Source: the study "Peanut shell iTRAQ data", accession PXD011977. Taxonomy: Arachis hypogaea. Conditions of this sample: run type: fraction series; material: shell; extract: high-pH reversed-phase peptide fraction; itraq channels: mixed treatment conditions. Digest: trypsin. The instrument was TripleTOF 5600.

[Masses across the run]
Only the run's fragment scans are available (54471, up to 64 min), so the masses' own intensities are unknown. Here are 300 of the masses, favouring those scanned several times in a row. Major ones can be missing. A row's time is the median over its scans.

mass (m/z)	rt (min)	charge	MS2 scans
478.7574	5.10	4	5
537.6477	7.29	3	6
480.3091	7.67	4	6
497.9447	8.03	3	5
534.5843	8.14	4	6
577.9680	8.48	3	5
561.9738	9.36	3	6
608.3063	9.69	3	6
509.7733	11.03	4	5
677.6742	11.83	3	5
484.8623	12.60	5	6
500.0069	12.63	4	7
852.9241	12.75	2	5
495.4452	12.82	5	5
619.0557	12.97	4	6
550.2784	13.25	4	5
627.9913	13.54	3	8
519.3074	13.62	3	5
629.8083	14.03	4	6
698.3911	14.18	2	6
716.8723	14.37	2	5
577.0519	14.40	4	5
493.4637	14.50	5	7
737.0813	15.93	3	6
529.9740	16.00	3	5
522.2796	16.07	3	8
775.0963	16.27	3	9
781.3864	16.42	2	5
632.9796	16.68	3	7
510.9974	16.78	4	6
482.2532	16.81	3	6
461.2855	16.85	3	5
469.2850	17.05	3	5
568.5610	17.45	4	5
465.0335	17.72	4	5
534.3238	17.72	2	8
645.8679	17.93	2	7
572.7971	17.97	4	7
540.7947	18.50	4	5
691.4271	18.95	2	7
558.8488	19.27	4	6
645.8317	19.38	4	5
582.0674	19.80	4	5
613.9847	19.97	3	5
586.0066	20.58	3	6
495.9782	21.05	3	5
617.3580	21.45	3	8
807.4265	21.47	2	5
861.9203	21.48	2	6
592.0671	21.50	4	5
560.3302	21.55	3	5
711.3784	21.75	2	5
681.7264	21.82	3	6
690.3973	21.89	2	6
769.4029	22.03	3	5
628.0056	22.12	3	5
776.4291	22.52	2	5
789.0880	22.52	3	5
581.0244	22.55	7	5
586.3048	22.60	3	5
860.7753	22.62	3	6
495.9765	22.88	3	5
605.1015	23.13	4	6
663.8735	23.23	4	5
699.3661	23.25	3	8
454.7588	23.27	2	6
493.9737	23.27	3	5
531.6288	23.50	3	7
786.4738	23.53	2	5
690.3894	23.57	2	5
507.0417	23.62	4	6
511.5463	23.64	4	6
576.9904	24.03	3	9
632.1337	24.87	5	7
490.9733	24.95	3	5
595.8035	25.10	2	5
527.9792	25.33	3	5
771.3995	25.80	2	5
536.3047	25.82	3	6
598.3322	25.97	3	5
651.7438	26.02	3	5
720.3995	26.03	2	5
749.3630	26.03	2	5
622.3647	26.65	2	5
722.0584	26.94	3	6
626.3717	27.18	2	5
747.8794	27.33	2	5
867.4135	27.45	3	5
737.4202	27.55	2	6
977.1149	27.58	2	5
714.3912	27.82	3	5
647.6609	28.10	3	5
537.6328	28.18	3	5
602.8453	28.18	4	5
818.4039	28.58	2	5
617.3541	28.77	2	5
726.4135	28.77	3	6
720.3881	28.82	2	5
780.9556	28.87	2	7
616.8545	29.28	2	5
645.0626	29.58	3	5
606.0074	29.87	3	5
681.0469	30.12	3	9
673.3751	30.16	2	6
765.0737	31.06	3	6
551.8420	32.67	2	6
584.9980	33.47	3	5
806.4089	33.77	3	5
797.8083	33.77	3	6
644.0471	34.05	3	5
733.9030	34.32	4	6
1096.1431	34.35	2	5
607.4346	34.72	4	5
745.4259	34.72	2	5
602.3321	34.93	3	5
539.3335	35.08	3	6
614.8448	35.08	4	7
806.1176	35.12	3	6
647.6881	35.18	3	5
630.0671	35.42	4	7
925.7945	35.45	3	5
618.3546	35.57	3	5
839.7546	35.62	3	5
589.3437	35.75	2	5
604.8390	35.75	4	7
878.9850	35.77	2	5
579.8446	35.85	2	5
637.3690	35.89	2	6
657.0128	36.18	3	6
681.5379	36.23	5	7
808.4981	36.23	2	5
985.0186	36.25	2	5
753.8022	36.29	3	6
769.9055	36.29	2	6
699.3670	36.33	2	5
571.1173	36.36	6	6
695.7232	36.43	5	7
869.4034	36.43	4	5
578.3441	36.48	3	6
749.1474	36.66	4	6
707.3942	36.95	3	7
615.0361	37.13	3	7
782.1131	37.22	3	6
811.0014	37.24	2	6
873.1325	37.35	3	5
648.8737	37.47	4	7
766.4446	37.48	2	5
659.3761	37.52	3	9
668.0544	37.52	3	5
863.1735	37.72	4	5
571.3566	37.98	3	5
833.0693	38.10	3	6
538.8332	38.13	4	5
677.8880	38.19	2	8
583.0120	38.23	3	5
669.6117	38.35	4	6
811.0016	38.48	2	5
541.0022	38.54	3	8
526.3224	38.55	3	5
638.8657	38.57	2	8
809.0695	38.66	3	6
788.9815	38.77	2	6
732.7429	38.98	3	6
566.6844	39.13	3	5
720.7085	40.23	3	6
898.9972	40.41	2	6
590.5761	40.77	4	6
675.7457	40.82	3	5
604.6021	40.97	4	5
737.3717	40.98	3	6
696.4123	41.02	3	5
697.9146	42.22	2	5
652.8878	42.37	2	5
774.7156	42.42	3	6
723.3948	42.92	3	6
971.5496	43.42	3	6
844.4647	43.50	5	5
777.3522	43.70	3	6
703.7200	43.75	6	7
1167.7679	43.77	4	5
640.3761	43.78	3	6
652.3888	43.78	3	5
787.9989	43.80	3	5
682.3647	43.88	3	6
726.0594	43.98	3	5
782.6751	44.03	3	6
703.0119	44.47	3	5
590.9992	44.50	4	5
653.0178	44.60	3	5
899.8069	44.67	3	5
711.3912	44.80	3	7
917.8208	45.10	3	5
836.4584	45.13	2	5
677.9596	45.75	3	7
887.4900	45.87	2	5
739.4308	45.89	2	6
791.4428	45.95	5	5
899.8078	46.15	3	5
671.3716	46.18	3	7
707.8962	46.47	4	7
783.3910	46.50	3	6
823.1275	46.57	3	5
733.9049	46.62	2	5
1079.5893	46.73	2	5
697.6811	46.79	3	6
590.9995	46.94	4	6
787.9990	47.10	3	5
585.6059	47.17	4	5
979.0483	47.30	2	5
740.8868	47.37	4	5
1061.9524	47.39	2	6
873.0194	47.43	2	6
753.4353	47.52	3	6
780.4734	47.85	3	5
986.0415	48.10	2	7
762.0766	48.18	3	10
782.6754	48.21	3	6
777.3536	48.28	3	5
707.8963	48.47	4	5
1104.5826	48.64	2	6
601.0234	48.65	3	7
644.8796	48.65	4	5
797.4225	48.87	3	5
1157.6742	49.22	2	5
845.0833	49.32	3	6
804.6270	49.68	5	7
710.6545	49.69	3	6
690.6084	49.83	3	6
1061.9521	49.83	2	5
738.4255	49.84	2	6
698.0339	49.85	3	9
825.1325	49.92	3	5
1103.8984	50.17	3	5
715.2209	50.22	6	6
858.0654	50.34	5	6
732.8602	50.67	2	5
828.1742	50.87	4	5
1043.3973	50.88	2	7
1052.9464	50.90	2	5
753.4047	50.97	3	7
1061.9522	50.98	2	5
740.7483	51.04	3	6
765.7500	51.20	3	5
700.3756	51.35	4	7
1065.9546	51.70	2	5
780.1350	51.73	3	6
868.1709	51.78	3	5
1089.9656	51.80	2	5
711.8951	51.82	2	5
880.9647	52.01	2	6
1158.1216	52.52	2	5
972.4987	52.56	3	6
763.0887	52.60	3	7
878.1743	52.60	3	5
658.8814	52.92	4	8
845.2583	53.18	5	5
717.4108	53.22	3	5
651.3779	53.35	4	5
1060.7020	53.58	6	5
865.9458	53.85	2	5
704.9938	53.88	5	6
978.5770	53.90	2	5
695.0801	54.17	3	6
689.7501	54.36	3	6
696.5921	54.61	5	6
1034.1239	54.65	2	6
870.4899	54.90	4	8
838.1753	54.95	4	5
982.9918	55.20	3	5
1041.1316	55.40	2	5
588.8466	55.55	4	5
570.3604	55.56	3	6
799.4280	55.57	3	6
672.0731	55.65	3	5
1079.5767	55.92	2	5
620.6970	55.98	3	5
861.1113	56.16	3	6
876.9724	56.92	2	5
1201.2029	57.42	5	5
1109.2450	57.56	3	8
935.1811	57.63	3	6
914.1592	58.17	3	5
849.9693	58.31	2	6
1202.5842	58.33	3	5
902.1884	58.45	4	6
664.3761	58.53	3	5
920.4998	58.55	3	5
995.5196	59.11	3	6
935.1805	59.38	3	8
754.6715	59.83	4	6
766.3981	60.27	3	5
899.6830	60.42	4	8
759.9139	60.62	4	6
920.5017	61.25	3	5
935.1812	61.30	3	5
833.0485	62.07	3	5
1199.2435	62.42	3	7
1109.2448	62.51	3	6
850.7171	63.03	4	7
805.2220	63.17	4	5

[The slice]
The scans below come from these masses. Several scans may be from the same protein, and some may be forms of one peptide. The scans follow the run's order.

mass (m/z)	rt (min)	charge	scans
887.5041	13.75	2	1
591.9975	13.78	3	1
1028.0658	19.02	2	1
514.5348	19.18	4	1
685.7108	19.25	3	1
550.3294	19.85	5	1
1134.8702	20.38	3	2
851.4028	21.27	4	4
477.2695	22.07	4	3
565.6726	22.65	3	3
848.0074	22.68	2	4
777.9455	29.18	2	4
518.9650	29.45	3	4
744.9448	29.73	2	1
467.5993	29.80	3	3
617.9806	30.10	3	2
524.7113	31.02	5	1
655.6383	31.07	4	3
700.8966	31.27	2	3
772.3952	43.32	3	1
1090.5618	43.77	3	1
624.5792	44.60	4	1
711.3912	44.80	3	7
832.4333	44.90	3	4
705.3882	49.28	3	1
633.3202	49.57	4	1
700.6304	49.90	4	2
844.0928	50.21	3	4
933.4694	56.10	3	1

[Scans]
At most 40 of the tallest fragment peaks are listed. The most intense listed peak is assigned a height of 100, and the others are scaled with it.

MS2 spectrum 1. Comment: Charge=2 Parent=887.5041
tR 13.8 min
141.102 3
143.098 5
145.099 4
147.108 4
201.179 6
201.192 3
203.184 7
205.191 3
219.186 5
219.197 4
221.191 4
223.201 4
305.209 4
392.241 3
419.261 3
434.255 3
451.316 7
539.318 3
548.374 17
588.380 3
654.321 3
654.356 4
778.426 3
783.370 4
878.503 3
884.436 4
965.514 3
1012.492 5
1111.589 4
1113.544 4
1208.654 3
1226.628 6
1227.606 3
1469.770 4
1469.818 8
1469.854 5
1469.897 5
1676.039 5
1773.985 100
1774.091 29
What it could be:
* [+304.2054]-SFDETQTLPK[+304.2054], 99%
From: Synaptotagmin (Ahy_A03g016421, A0A445E374)
What each peak is:
451.316,y1
548.374,y2
392.241,b1
539.318,b2
884.436,b5
1012.492,b6
1113.544,b7
1226.628,b8
878.503,p-H2O²⁺
1773.985,p

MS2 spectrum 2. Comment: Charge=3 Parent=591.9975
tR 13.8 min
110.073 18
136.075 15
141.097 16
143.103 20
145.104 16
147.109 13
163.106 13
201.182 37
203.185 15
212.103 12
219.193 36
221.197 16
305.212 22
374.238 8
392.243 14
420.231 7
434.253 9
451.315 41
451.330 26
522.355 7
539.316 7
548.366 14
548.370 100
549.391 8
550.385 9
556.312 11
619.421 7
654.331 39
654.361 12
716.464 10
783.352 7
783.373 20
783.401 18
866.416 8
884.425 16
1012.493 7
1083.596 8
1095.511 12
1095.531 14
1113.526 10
The same neutral mass as scan 1, in a different charge state and at about the same time. Shared peaks include that scan's b1, b2, b5, b6, b7, y1 and y2.
What it could be:
* [+304.2054]-SFDETQTLPK[+304.2054], 99%
From: Synaptotagmin (Ahy_A03g016421, A0A445E374)
What each peak is:
451.315,y1
548.370,y2
392.243,b1
539.316,b2
654.331,b3
783.373,b4
884.425,b5
1012.493,b6
1113.526,b7
866.416,b5-H2O
1095.531,b7-H2O
305.212,cleaved tag

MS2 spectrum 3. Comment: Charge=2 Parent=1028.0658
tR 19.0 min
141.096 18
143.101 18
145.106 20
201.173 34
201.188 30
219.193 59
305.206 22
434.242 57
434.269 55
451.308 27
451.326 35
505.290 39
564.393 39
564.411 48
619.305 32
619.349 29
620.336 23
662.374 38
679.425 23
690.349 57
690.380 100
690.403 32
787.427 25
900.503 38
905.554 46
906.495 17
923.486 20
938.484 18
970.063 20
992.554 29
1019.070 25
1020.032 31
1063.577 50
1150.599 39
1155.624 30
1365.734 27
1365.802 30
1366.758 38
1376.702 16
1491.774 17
What it could be:
* [+304.2054]-EANAPIYSPEDLK[+304.2054], 99%
From: DNA replication licensing factor MCM3 (Ahy_A03g010419, A0A445DM54)
What each peak is:
451.326,y1
564.411,y2
679.425,y3
992.554,y6
1155.624,y7
1365.734,y9
505.290,b2
690.380,b4
787.427,b5
900.503,b6
1063.577,b7
1150.599,b8
1376.702,b10
662.374,a4
1019.070,p-H2O²⁺

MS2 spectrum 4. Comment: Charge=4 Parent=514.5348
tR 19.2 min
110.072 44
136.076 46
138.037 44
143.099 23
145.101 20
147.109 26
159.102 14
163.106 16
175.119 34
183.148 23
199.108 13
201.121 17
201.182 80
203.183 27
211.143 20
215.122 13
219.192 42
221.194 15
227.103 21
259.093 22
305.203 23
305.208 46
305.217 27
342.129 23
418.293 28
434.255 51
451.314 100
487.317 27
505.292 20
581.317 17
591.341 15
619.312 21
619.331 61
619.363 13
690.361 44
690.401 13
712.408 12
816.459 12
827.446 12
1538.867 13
What it could be:
* [+304.2054]-EANAPIYSPEDLK[+304.2054], 90%
From: DNA replication licensing factor MCM3 (Ahy_A03g010419, A0A445DM54)
What each peak is:
451.314,y1
434.255,b1
505.292,b2
619.331,b3
690.361,b4
591.341,a3
342.129,PED internal
136.076,immonium Y
305.208,cleaved tag

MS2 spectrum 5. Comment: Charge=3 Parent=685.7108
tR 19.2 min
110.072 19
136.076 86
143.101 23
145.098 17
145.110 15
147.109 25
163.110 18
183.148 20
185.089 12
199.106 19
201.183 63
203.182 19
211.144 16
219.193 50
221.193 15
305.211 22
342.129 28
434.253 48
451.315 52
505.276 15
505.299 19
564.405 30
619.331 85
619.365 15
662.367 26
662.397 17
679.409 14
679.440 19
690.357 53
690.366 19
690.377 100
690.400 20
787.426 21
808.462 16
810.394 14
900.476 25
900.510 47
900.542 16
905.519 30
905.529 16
Same neutral mass as scan 4, in a different charge state and at about the same time. Shared peaks include that scan's b1, b2, b3, b4 and y1.
What it could be:
* [+304.2054]-EANAPIYSPEDLK[+304.2054], 99%
From: DNA replication licensing factor MCM3 (Ahy_A03g010419, A0A445DM54)
What each peak is:
451.315,y1
564.405,y2
679.440,y3
808.462,y4
905.529,y5
434.253,b1
505.299,b2
619.331,b3
690.377,b4
787.426,b5
900.510,b6
662.397,y3-NH3
183.148,PI-CO internal
211.144,PI internal
342.129,PED internal
136.076,immonium Y
305.211,cleaved tag

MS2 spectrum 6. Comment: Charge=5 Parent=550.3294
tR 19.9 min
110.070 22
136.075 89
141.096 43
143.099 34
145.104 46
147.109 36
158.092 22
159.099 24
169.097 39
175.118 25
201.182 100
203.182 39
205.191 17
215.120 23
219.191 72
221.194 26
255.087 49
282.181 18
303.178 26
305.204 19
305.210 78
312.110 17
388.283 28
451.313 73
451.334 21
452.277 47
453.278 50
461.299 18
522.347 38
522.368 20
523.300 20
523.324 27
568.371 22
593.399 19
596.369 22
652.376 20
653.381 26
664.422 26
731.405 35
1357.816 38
What it could be:
* K[+304.2054]YTEVK[+304.2054]PALTNMVAAAK[+304.2054], 70%
* [+304.2054]-KYTEVK[+304.2054]PALTNMVAAAK[+304.2054], 5%
From: 5-methyltetrahydropteroyltriglutamate--homocysteine S-methyltransferase (Ahy_B06g084100, A0A444YR86), if the peptide is right
What each peak is (first sequence):
451.313,y1
522.347,y2
664.422,y4
596.369,b2
1357.816,b6
453.278,b6³⁺
568.371,a2
282.181,PAL internal
136.075,immonium Y
305.210,cleaved tag

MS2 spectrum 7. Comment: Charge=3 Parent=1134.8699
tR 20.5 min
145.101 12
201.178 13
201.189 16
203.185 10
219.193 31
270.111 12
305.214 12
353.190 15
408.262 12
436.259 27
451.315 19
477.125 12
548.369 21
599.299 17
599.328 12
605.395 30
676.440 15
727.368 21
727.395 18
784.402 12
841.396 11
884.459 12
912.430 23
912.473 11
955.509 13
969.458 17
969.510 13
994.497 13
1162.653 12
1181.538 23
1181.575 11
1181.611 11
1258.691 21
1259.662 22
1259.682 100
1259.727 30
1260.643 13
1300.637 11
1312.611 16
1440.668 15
What it could be:
* [+304.2054]-MYQGGAGPDMGAGAMDDDVPPSASSGAGPK[+304.2054], 99%
From: Heat shock cognate 70 kDa protein (Ahy_A04g017192, A0A445DA84)
What each peak is:
451.315,y1
548.369,y2
605.395,y3
676.440,y4
1162.653,y10
1259.682,y11
436.259,b1
599.328,b2
727.368,b3
784.402,b4
912.473,b6
969.458,b7
1181.538,b9
1312.611,b10
1440.668,b12
408.262,a1
270.111,GPD internal
305.214,cleaved tag

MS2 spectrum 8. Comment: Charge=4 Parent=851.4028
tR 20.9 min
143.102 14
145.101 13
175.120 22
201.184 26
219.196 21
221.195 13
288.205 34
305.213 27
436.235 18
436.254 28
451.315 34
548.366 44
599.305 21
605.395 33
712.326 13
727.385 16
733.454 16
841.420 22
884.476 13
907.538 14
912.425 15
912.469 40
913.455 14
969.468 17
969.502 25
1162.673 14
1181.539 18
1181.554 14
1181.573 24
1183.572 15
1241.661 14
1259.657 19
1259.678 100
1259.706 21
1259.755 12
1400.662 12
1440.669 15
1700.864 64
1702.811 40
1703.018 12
The same neutral mass as scan 7, in a different charge state and at about the same time. The peaks in common include that scan's b6, b7, b9, b12, y1, y2, y3 and y11.
What it could be:
* [+304.2054]-MYQGGAGPDMGAGAMDDDVPPSASSGAGPK[+304.2054], 90%
From: Heat shock cognate 70 kDa protein (Ahy_A04g017192, A0A445DA84)
What each peak is:
451.315,y1
548.366,y2
605.395,y3
733.454,y5
1259.678,y11
436.254,b1
599.305,b2
727.385,b3
841.420,b5
912.469,b6
969.468,b7
1181.554,b9
1440.669,b12
1241.661,y11-H2O
305.213,cleaved tag

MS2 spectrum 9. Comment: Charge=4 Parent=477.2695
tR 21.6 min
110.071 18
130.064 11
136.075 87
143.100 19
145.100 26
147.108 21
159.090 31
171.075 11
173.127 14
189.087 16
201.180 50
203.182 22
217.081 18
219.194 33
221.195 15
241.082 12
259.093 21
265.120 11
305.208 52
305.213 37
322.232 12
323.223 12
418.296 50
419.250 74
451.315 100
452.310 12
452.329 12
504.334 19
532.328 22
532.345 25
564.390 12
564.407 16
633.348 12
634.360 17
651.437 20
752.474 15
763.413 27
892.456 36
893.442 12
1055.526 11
What it could be:
* [+304.2054]-ISEEEYVTSIK[+304.2054], 99%
From: 5-methyltetrahydropteroyltriglutamate--homocysteine S-methyltransferase (Ahy_B06g084100, A0A444YR86)
What each peak is:
451.315,y1
564.407,y2
651.437,y3
752.474,y4
418.296,b1
634.360,b3
763.413,b4
892.456,b5
1055.526,b6
136.075,immonium Y
305.213,cleaved tag

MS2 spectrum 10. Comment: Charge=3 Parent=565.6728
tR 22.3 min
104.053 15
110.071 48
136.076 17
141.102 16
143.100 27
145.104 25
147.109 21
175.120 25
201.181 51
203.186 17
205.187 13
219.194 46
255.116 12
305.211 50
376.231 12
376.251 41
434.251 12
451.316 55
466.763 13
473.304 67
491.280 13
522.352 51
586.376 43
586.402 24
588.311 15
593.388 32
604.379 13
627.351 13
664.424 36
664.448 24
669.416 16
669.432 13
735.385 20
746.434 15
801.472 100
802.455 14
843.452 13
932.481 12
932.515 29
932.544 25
What it could be:
* [+304.2054]-PALTNMVAAAK[+304.2054], 99%
From: 5-methyltetrahydropteroyltriglutamate--homocysteine S-methyltransferase (Ahy_B06g084100, A0A444YR86)
What each peak is:
451.316,y1
522.352,y2
593.388,y3
664.424,y4
473.304,b2
586.376,b3
801.472,b5
932.515,b6
669.416,b4-H2O
104.053,immonium M
305.211,cleaved tag

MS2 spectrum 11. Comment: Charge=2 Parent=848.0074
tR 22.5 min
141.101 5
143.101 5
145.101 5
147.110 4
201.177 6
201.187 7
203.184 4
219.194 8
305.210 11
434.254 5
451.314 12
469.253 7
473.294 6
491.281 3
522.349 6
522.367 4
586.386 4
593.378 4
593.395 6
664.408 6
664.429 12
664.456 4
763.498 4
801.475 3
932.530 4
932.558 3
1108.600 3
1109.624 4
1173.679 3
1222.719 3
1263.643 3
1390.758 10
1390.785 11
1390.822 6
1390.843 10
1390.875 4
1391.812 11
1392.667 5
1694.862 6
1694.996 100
The same neutral mass as scan 10, at another charge and at about the same time. Shared peaks include that scan's b2, b3, b5, b6, y1, y2, y3 and y4.
What it could be:
* [+304.2054]-PALTNMVAAAK[+304.2054], 99%
From: 5-methyltetrahydropteroyltriglutamate--homocysteine S-methyltransferase (Ahy_B06g084100, A0A444YR86)
What each peak is:
451.314,y1
522.349,y2
593.395,y3
664.429,y4
763.498,y5
1109.624,y8
1222.719,y9
473.294,b2
586.386,b3
801.475,b5
932.530,b6
1173.679,b9
305.210,cleaved tag

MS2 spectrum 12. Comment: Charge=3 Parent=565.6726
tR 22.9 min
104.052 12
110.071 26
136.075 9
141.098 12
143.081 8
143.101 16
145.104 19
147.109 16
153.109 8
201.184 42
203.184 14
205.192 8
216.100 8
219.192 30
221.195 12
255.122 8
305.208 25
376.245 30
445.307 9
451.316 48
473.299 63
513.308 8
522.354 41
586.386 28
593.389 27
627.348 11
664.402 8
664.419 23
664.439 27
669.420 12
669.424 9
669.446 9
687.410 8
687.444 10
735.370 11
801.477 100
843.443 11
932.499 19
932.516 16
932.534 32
The same precursor as scan 10. The peaks in common include scan 10's b2, b3, b5, b6, y1, y2 and y3.
What it could be:
* [+304.2054]-PALTNMVAAAK[+304.2054], 99%
From: 5-methyltetrahydropteroyltriglutamate--homocysteine S-methyltransferase (Ahy_B06g084100, A0A444YR86)
What each peak is:
451.316,y1
522.354,y2
593.389,y3
473.299,b2
586.386,b3
801.477,b5
932.516,b6
669.424,b4-H2O
445.307,a2
143.081,AA internal
104.052,immonium M

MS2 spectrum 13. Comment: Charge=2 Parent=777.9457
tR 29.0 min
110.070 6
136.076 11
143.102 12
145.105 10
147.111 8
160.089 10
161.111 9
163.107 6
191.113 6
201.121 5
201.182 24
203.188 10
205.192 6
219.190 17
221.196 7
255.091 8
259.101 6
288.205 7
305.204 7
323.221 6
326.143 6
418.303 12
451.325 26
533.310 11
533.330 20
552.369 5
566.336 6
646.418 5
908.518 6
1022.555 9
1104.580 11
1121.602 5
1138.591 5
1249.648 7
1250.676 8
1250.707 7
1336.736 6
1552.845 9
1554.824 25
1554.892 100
What it could be:
* [+304.2054]-LDLLDDDK[+304.2054], 98%
From: Abscisic acid receptor (Ahy_Scaffold1g107443, A0A444WVQ5)
What each peak is:
451.325,y1
566.336,y2
1022.555,y6
418.303,b1
533.330,b2
646.418,b3
1104.580,b7
1554.892,p

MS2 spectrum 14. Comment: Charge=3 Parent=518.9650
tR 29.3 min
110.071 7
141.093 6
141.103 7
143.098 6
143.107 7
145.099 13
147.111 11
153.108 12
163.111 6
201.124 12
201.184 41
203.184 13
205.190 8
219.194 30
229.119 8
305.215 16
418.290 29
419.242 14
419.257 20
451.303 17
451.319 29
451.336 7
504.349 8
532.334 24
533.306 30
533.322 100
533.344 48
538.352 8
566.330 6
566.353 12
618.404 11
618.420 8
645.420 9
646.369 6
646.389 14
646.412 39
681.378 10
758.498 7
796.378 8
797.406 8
Same neutral mass as scan 13, at another charge and at about the same time. The peaks in common include that scan's b2, b3 and y1.
What it could be:
* [+304.2054]-LDLLDDDK[+304.2054], 99%
From: Abscisic acid receptor (Ahy_Scaffold1g107443, A0A444WVQ5)
What each peak is:
451.319,y1
566.353,y2
681.378,y3
418.290,b1
533.322,b2
646.412,b3
618.420,a3
305.215,cleaved tag

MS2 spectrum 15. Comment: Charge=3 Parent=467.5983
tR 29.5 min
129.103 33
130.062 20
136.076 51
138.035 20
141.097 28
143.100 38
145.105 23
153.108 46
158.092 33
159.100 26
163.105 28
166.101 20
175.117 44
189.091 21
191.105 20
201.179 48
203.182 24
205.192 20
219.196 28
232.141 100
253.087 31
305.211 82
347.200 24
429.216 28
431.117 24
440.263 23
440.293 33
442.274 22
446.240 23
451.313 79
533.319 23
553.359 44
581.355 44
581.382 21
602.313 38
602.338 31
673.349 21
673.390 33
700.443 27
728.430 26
What it could be:
* [+304.2054]-YLFAGVVDGR, 98%
From: 5-methyltetrahydropteroyltriglutamate--homocysteine S-methyltransferase (Ahy_B06g084100, A0A444YR86)
What each peak is:
175.117,y1
232.141,y2
446.240,y4
581.355,b2
728.430,b3
158.092,y1-NH3
429.216,y4-NH3
553.359,a2
700.443,a3
136.076,immonium Y
305.211,cleaved tag

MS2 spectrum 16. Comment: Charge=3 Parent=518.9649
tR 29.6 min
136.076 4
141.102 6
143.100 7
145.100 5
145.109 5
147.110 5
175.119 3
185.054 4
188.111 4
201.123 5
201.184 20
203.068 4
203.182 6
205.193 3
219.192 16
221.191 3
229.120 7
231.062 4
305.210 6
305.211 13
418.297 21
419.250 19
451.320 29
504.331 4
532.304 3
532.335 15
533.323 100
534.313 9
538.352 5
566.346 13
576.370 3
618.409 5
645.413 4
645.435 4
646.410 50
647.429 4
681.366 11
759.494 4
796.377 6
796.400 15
The same precursor as scan 14 and at about the same time. The peaks in common include that scan's b1, b2, b3, y1, y2 and y3.
What it could be:
* [+304.2054]-LDLLDDDK[+304.2054], 99%
From: Abscisic acid receptor (Ahy_Scaffold1g107443, A0A444WVQ5)
What each peak is:
451.320,y1
566.346,y2
681.366,y3
796.400,y4
418.297,b1
533.323,b2
646.410,b3
759.494,b4
618.409,a3
201.123,DL-CO internal
203.068,DD-CO internal
229.120,DL internal
231.062,DD internal
305.211,cleaved tag

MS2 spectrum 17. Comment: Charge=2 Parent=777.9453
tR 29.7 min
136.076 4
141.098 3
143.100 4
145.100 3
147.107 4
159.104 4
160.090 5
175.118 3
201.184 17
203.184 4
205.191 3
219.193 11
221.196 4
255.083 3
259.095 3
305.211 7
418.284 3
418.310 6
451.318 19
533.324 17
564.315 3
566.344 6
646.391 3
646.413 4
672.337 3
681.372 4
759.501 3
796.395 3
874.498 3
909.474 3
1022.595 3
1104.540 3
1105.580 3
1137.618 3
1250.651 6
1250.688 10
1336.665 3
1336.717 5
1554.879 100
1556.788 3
The same precursor as scan 13. Recurring here: scan 13's b2, b3, y1 and y2.
What it could be:
* [+304.2054]-LDLLDDDK[+304.2054], 99%
From: Abscisic acid receptor (Ahy_Scaffold1g107443, A0A444WVQ5)
What each peak is:
451.318,y1
566.344,y2
681.372,y3
796.395,y4
909.474,y5
533.324,b2
646.413,b3
759.501,b4
1554.879,p
305.211,cleaved tag

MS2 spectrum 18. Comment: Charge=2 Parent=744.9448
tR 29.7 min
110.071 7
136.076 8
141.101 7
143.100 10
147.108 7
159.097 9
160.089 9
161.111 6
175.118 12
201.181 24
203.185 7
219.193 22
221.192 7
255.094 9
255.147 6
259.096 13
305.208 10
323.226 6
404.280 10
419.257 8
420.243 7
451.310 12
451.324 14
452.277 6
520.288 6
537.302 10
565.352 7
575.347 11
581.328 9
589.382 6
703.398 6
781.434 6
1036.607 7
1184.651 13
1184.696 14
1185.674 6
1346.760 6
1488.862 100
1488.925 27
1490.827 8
What it could be:
* [+304.2054]-NIGLPDSLLSR, 75%
From: DNA replication licensing factor MCM3 (Ahy_A03g010419, A0A445DM54), if the peptide is right
What each peak is:
175.118,y1
575.347,y5
419.257,b1
1488.862,p

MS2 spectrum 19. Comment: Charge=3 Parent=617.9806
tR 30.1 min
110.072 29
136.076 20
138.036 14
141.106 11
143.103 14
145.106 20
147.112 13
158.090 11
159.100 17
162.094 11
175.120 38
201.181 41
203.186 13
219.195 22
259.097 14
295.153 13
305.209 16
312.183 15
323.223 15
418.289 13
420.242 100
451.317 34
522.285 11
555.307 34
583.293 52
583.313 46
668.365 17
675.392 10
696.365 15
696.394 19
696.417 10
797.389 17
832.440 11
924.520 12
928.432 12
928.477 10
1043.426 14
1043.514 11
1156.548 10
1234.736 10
What it could be:
* [+304.2054]-DYIIDMEENLHR, 99%
From: Protein TIC 214 (ycf1, A0A1C7D2B7)
What each peak is:
175.120,y1
312.183,y2
797.389,y6
928.432,y7
1156.548,y9
420.242,b1
583.293,b2
696.394,b3
924.520,b5
158.090,y1-NH3
295.153,y2-NH3
522.285,y4-NH3
555.307,a2
110.072,immonium H
136.076,immonium Y

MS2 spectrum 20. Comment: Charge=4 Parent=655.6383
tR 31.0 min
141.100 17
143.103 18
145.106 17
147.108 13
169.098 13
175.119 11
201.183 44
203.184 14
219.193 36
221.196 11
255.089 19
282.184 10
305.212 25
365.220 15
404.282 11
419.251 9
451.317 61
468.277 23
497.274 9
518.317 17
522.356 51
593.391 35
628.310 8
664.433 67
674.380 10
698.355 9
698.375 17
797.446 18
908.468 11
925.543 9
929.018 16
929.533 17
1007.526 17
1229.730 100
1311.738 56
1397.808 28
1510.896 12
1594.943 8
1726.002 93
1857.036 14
Compared with scan 11, the neutral mass is about 924.52 Da heavier. Recurring here: scan 11's y1, y2, y3 and y4. Moved by the same mass: scan 11's b2 to 1397.808 (b7 here), b3 to 1510.896 (b8 here), b5 to 1726.002 (b10 here), b6 to 1857.036 (b11 here).
What it could be:
* [+304.2054]-YTEVK[+304.2054]PALTNMVAAAK[+304.2054], 99%
From: 5-methyltetrahydropteroyltriglutamate--homocysteine S-methyltransferase (Ahy_B06g084100, A0A444YR86)
What each peak is:
451.317,y1
522.356,y2
593.391,y3
664.433,y4
468.277,b1
698.375,b3
797.446,b4
1229.730,b5
1397.808,b7
1510.896,b8
1726.002,b10
1857.036,b11
929.018,b11²⁺
1594.943,b9-NH3
141.100,PA-CO internal
169.098,PA internal
497.274,PALTN internal
628.310,PALTNM internal
305.212,cleaved tag

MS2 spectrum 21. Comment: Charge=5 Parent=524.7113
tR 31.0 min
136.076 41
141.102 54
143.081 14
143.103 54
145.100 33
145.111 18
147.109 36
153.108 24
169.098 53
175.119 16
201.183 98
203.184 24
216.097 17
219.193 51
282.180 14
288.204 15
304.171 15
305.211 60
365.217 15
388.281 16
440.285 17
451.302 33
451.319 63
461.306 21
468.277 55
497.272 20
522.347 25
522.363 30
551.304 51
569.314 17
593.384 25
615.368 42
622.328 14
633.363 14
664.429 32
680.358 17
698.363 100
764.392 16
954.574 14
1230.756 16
The same neutral mass as scan 20, in a different charge state and at about the same time. Shared peaks include that scan's b1, b3, y1, y2, y3 and y4.
What it could be:
* [+304.2054]-YTEVK[+304.2054]PALTNMVAAAK[+304.2054], 99%
From: 5-methyltetrahydropteroyltriglutamate--homocysteine S-methyltransferase (Ahy_B06g084100, A0A444YR86)
What each peak is:
451.319,y1
522.363,y2
593.384,y3
664.429,y4
468.277,b1
569.314,b2
698.363,b3
615.368,b5²⁺
551.304,b2-H2O
680.358,b3-H2O
440.285,a1
282.180,PAL internal
497.272,PALTN internal
136.076,immonium Y
305.211,cleaved tag

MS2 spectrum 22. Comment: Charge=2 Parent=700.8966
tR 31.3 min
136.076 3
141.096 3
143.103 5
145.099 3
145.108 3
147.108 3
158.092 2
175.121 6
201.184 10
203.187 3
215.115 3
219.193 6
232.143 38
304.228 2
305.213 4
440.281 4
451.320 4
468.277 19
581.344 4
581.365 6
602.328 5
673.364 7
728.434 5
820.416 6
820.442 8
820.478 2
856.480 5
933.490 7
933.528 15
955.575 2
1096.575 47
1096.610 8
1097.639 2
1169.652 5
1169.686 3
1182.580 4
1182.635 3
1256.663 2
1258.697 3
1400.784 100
The same neutral mass as scan 15, at another charge, but 2 min later. The peaks in common include scan 15's b2, b3, y1 and y2.
What it could be:
* [+304.2054]-YLFAGVVDGR, 99%
From: 5-methyltetrahydropteroyltriglutamate--homocysteine S-methyltransferase (Ahy_B06g084100, A0A444YR86)
What each peak is:
175.121,y1
232.143,y2
602.328,y6
673.364,y7
820.442,y8
933.528,y9
468.277,b1
581.365,b2
728.434,b3
856.480,b5
955.575,b6
1169.652,b8
158.092,y1-NH3
215.115,y2-NH3
440.281,a1
136.076,immonium Y
305.213,cleaved tag

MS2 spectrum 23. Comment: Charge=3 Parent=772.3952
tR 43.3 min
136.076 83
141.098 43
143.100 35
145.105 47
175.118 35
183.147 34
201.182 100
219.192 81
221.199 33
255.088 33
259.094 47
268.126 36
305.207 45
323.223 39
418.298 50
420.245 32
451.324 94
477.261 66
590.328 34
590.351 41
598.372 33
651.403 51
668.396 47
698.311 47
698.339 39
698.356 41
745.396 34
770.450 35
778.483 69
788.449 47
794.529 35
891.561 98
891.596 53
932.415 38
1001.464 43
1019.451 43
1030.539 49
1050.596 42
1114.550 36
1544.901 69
What it could be:
* [+304.2054]-DYDFSSLTQGMFAK[+304.2054]P, 90%
From: Arf-GAP domain-containing protein (Ahy_B08g092826, A0A444Y4L8)
What each peak is:
420.245,b1
698.339,b3
932.415,b5
1019.451,b6
1001.464,b6-H2O
1114.550,b7-H2O
136.076,immonium Y

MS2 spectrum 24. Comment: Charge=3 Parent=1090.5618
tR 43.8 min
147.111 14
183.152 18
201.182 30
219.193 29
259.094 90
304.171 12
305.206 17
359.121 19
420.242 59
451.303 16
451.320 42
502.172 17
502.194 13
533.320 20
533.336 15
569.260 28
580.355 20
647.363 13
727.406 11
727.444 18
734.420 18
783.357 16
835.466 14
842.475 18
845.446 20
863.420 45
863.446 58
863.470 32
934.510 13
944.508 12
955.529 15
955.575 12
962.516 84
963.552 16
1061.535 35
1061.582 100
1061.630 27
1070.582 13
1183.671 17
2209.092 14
What it could be:
* [+304.2054]-DLGGSEVVPLGEGDVDGGELDLDFEK[+304.2054], 90%
From: tRNA 4-demethylwyosine synthase (AdoMet-dependent) (Ahy_A03g010122, A0A445DLK4)
What each peak is:
451.320,y1
580.355,y2
955.529,y5
1070.582,y6
1183.671,y7
2209.092,y18
420.242,b1
533.320,b2
647.363,b4
863.446,b6
962.516,b7
1061.582,b8
845.446,b6-H2O
944.508,b7-H2O
359.121,GEGD internal
569.260,PLGEGD internal

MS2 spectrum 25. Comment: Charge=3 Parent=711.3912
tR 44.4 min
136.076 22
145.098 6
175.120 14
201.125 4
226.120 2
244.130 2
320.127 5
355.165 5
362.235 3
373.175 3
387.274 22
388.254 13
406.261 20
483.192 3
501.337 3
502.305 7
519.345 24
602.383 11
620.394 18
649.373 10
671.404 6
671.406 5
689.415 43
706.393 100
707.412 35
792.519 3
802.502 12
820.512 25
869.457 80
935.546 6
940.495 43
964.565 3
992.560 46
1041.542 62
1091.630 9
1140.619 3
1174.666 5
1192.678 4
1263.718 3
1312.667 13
What it could be:
* [+304.2054]-TLTSLN[+0.9840]GVTAYGFDLVR, 99%
From: 5-methyltetrahydropteroyltriglutamate--homocysteine S-methyltransferase (Ahy_B06g084100, A0A444YR86)
What each peak is:
175.120,y1
387.274,y3
502.305,y4
649.373,y5
706.393,y6
869.457,y7
940.495,y8
1041.542,y9
1140.619,y10
1312.667,y12
406.261,b1
519.345,b2
620.394,b3
820.512,b5
935.546,b6
992.560,b7
1091.630,b8
1192.678,b9
1263.718,b10
501.337,b2-H2O
602.383,b3-H2O
689.415,b4-H2O
802.502,b5-H2O
1174.666,b9-H2O
792.519,a5
964.565,a7
201.125,SL internal
320.127,GFD internal
373.175,SLN[+0.9840]G internal
483.192,YGFD internal
136.076,immonium Y

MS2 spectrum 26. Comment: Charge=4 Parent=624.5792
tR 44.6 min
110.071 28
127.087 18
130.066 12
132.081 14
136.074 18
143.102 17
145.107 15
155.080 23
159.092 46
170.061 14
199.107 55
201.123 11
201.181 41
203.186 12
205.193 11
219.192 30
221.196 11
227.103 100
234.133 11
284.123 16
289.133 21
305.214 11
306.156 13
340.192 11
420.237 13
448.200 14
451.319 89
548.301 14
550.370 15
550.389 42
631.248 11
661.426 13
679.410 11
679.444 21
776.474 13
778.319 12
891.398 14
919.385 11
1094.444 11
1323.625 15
What it could be:
* WFDTNYHFIVPELGPEVK[+304.2054], 60%
From: 5-methyltetrahydropteroyltriglutamate--homocysteine S-methyltransferase (Ahy_B06g084100, A0A444YR86), if the peptide is right
What each peak is:
451.319,y1
550.389,y2
776.474,y4
1323.625,b10
661.426,y3-H2O
1094.444,b8-NH3
306.156,a2
284.123,GPE internal
448.200,YHF internal
110.071,immonium H
136.074,immonium Y
159.092,immonium W
305.214,cleaved tag

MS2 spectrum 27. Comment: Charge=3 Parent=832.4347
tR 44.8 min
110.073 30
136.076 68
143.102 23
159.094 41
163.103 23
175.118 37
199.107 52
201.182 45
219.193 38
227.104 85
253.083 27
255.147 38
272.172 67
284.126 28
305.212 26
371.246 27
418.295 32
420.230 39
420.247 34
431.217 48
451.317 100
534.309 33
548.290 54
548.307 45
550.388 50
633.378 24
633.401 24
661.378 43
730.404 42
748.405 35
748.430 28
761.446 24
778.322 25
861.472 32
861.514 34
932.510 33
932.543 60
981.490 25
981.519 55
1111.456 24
What it could be:
* WFDTNYHFIVPELGPEVK[+304.2054], 60%
From: 5-methyltetrahydropteroyltriglutamate--homocysteine S-methyltransferase (Ahy_B06g084100, A0A444YR86), if the peptide is right
What each peak is:
451.317,y1
550.388,y2
1111.456,b8
110.073,immonium H
136.076,immonium Y
159.094,immonium W
305.212,cleaved tag

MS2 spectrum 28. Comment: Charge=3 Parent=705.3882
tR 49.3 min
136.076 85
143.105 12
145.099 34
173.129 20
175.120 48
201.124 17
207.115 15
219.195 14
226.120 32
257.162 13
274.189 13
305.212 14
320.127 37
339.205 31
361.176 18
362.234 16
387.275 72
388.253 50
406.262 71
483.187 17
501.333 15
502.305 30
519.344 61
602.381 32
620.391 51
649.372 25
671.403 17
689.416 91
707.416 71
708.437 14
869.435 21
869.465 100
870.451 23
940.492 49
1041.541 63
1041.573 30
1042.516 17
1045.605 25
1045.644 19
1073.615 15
Compared with scan 25, this peptide measures about 18.01 Da lighter. The peaks in common include that scan's b3, y1, y3, y4, y5, y7, y8 and y9. Moved by the same mass: that scan's b8 to 1073.615.
What it could be:
* [+304.2054]-TLTSLN[-17.0265]GVTAYGFDLVR, 70%
From: 5-methyltetrahydropteroyltriglutamate--homocysteine S-methyltransferase (Ahy_B06g084100, A0A444YR86), if the peptide is right
What each peak is:
175.120,y1
274.189,y2
387.275,y3
502.305,y4
649.372,y5
869.465,y7
940.492,y8
1041.541,y9
406.262,b1
519.344,b2
620.391,b3
707.416,b4
1073.615,b8
257.162,y2-NH3
501.333,b2-H2O
602.381,b3-H2O
689.416,b4-H2O
173.129,SL-CO internal
201.124,SL internal
320.127,GFD internal
483.187,YGFD internal
136.076,immonium Y
305.212,cleaved tag

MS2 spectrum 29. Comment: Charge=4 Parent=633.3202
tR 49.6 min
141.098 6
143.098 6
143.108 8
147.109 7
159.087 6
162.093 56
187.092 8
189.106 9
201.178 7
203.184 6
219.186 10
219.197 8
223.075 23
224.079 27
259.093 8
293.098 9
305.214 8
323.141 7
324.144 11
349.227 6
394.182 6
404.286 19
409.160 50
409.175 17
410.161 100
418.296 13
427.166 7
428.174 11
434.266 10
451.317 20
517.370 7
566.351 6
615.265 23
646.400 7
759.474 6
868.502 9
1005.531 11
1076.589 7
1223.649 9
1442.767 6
What it could be:
* [+304.2054]-VPYGFHAFFVTEDQLQEQA, 90%
From: RRM domain-containing protein (Ahy_A08g040627, A0A445C0F6)
What each peak is:
404.286,b1
868.502,b5
1005.531,b6
1076.589,b7
1223.649,b8
646.400,b3-H2O
305.214,cleaved tag

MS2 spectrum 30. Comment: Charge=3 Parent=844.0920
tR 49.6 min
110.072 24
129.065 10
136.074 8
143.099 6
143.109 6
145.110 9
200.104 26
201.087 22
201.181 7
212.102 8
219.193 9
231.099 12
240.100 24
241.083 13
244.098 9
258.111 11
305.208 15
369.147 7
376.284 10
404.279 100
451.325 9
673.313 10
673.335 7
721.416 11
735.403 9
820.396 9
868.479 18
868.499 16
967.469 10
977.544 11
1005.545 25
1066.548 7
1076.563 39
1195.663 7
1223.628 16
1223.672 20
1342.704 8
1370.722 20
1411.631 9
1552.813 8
Same neutral mass as scan 29, at another charge and at about the same time. Recurring here: that scan's b1, b6 and b8.
What it could be:
* [+304.2054]-VPYGFHAFFVTEDQLQEQA, 90%
From: RRM domain-containing protein (Ahy_A08g040627, A0A445C0F6)
What each peak is:
404.279,b1
721.416,b4
868.479,b5
1005.545,b6
1076.563,b7
1223.672,b8
1370.722,b9
735.403,b10²⁺
200.104,y2-H2O
201.087,y2-NH3
1552.813,b11-H2O
376.284,a1
977.544,a6
231.099,TE internal
110.072,immonium H
136.074,immonium Y

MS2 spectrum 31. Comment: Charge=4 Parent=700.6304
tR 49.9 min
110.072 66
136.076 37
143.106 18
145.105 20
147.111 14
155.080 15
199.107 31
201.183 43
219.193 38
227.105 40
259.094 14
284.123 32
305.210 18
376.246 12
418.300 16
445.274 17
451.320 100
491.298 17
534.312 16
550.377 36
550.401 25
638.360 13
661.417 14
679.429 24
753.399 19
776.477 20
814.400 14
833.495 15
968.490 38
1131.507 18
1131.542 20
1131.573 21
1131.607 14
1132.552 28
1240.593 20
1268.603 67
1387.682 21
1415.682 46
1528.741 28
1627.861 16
What it could be:
* [+304.2054]-WFDTNYHFIVPELGPEVK[+304.2054], 99%
From: 5-methyltetrahydropteroyltriglutamate--homocysteine S-methyltransferase (Ahy_B06g084100, A0A444YR86)
What each peak is:
451.320,y1
550.377,y2
679.429,y3
776.477,y4
833.495,y5
491.298,b1
638.360,b2
753.399,b3
968.490,b5
1131.542,b6
1268.603,b7
1415.682,b8
1528.741,b9
814.400,b10²⁺
661.417,y3-H2O
1387.682,a8
155.080,GP internal
199.107,PE-CO internal
227.105,PE internal
284.123,GPE internal
110.072,immonium H
136.076,immonium Y

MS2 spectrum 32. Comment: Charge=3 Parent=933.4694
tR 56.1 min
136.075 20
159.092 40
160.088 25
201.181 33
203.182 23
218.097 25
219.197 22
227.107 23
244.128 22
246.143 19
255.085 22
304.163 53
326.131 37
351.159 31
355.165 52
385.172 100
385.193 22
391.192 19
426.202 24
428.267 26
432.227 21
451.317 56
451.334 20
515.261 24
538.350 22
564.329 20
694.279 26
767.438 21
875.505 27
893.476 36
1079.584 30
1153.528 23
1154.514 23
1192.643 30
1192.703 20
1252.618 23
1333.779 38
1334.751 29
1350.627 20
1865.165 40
What it could be:
* [+304.2054]-SATLDTWLPEQVAFIQSMGN[+0.9840]ER, 80%
From: Arf-GAP domain-containing protein (Ahy_B08g092826, A0A444Y4L8), if the peptide is right
What each peak is:
304.163,y2
694.279,y6
1153.528,y10
1252.618,y11
564.329,b3
893.476,b6
1079.584,b7
1192.643,b8
159.092,immonium W

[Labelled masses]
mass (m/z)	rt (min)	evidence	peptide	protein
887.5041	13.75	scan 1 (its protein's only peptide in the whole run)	[+304.2054]-SFDETQTLPK[+304.2054]	Synaptotagmin (A0A445E374) (rests on one peptide)
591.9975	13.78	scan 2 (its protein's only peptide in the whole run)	[+304.2054]-SFDETQTLPK[+304.2054]	Synaptotagmin (A0A445E374) (rests on one peptide)
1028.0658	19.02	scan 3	[+304.2054]-EANAPIYSPEDLK[+304.2054]	DNA replication licensing factor MCM3 (A0A445DM54)
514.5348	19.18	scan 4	[+304.2054]-EANAPIYSPEDLK[+304.2054]	DNA replication licensing factor MCM3 (A0A445DM54)
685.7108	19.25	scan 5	[+304.2054]-EANAPIYSPEDLK[+304.2054]	DNA replication licensing factor MCM3 (A0A445DM54)
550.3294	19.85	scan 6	K[+304.2054]YTEVK[+304.2054]PALTNMVAAAK[+304.2054] (uncertain)	5-methyltetrahydropteroyltriglutamate--homocysteine S-methyltransferase (A0A444YR86), if the peptide is right
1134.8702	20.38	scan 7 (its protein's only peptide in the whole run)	[+304.2054]-MYQGGAGPDMGAGAMDDDVPPSASSGAGPK[+304.2054]	Heat shock cognate 70 kDa protein (A0A445DA84) (rests on one peptide)
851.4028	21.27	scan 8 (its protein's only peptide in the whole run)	[+304.2054]-MYQGGAGPDMGAGAMDDDVPPSASSGAGPK[+304.2054]	Heat shock cognate 70 kDa protein (A0A445DA84) (rests on one peptide)
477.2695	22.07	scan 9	[+304.2054]-ISEEEYVTSIK[+304.2054]	5-methyltetrahydropteroyltriglutamate--homocysteine S-methyltransferase (A0A444YR86)
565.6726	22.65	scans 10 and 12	[+304.2054]-PALTNMVAAAK[+304.2054]	5-methyltetrahydropteroyltriglutamate--homocysteine S-methyltransferase (A0A444YR86)
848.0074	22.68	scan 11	[+304.2054]-PALTNMVAAAK[+304.2054]	5-methyltetrahydropteroyltriglutamate--homocysteine S-methyltransferase (A0A444YR86)
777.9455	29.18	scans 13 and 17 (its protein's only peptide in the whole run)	[+304.2054]-LDLLDDDK[+304.2054]	Abscisic acid receptor (A0A444WVQ5) (rests on one peptide)
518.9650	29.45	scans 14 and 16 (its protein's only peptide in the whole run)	[+304.2054]-LDLLDDDK[+304.2054]	Abscisic acid receptor (A0A444WVQ5) (rests on one peptide)
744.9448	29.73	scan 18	[+304.2054]-NIGLPDSLLSR (uncertain)	DNA replication licensing factor MCM3 (A0A445DM54), if the peptide is right
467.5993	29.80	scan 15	[+304.2054]-YLFAGVVDGR	5-methyltetrahydropteroyltriglutamate--homocysteine S-methyltransferase (A0A444YR86)
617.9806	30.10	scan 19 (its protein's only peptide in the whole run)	[+304.2054]-DYIIDMEENLHR	ycf1 (rests on one peptide)
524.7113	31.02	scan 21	[+304.2054]-YTEVK[+304.2054]PALTNMVAAAK[+304.2054]	5-methyltetrahydropteroyltriglutamate--homocysteine S-methyltransferase (A0A444YR86)
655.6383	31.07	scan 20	[+304.2054]-YTEVK[+304.2054]PALTNMVAAAK[+304.2054]	5-methyltetrahydropteroyltriglutamate--homocysteine S-methyltransferase (A0A444YR86)
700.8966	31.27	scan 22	[+304.2054]-YLFAGVVDGR	5-methyltetrahydropteroyltriglutamate--homocysteine S-methyltransferase (A0A444YR86)
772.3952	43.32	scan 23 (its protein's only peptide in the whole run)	[+304.2054]-DYDFSSLTQGMFAK[+304.2054]P	Arf-GAP domain-containing protein (A0A444Y4L8) (rests on one peptide)
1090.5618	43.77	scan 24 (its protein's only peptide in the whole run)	[+304.2054]-DLGGSEVVPLGEGDVDGGELDLDFEK[+304.2054]	tRNA 4-demethylwyosine synthase (AdoMet-dependent) (A0A445DLK4) (rests on one peptide)
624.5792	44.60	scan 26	WFDTNYHFIVPELGPEVK[+304.2054] (uncertain)	5-methyltetrahydropteroyltriglutamate--homocysteine S-methyltransferase (A0A444YR86), if the peptide is right
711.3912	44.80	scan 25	[+304.2054]-TLTSLN[+0.9840]GVTAYGFDLVR	5-methyltetrahydropteroyltriglutamate--homocysteine S-methyltransferase (A0A444YR86)
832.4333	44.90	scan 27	WFDTNYHFIVPELGPEVK[+304.2054] (uncertain)	5-methyltetrahydropteroyltriglutamate--homocysteine S-methyltransferase (A0A444YR86), if the peptide is right
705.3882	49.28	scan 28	[+304.2054]-TLTSLN[-17.0265]GVTAYGFDLVR (uncertain)	5-methyltetrahydropteroyltriglutamate--homocysteine S-methyltransferase (A0A444YR86), if the peptide is right
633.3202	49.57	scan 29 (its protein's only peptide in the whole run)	[+304.2054]-VPYGFHAFFVTEDQLQEQA	RRM domain-containing protein (A0A445C0F6) (rests on one peptide)
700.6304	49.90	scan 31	[+304.2054]-WFDTNYHFIVPELGPEVK[+304.2054]	5-methyltetrahydropteroyltriglutamate--homocysteine S-methyltransferase (A0A444YR86)
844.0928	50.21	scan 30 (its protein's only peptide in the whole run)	[+304.2054]-VPYGFHAFFVTEDQLQEQA	RRM domain-containing protein (A0A445C0F6) (rests on one peptide)
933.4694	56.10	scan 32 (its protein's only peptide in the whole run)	[+304.2054]-SATLDTWLPEQVAFIQSMGN[+0.9840]ER (uncertain)	Arf-GAP domain-containing protein (A0A444Y4L8), if the peptide is right (rests on one peptide)

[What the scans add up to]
- Scans 9, 10, 11, 12, 15, 20, 21, 22, 25 and 31: 6 peptides of 5-methyltetrahydropteroyltriglutamate--homocysteine S-methyltransferase (Ahy_B06g084100, A0A444YR86). These scans cover residues 149-166, 291-307, 324-333, 496-506 and 778-793 of its 801 residues. Scans 6, 26, 27 and 28 may belong here too.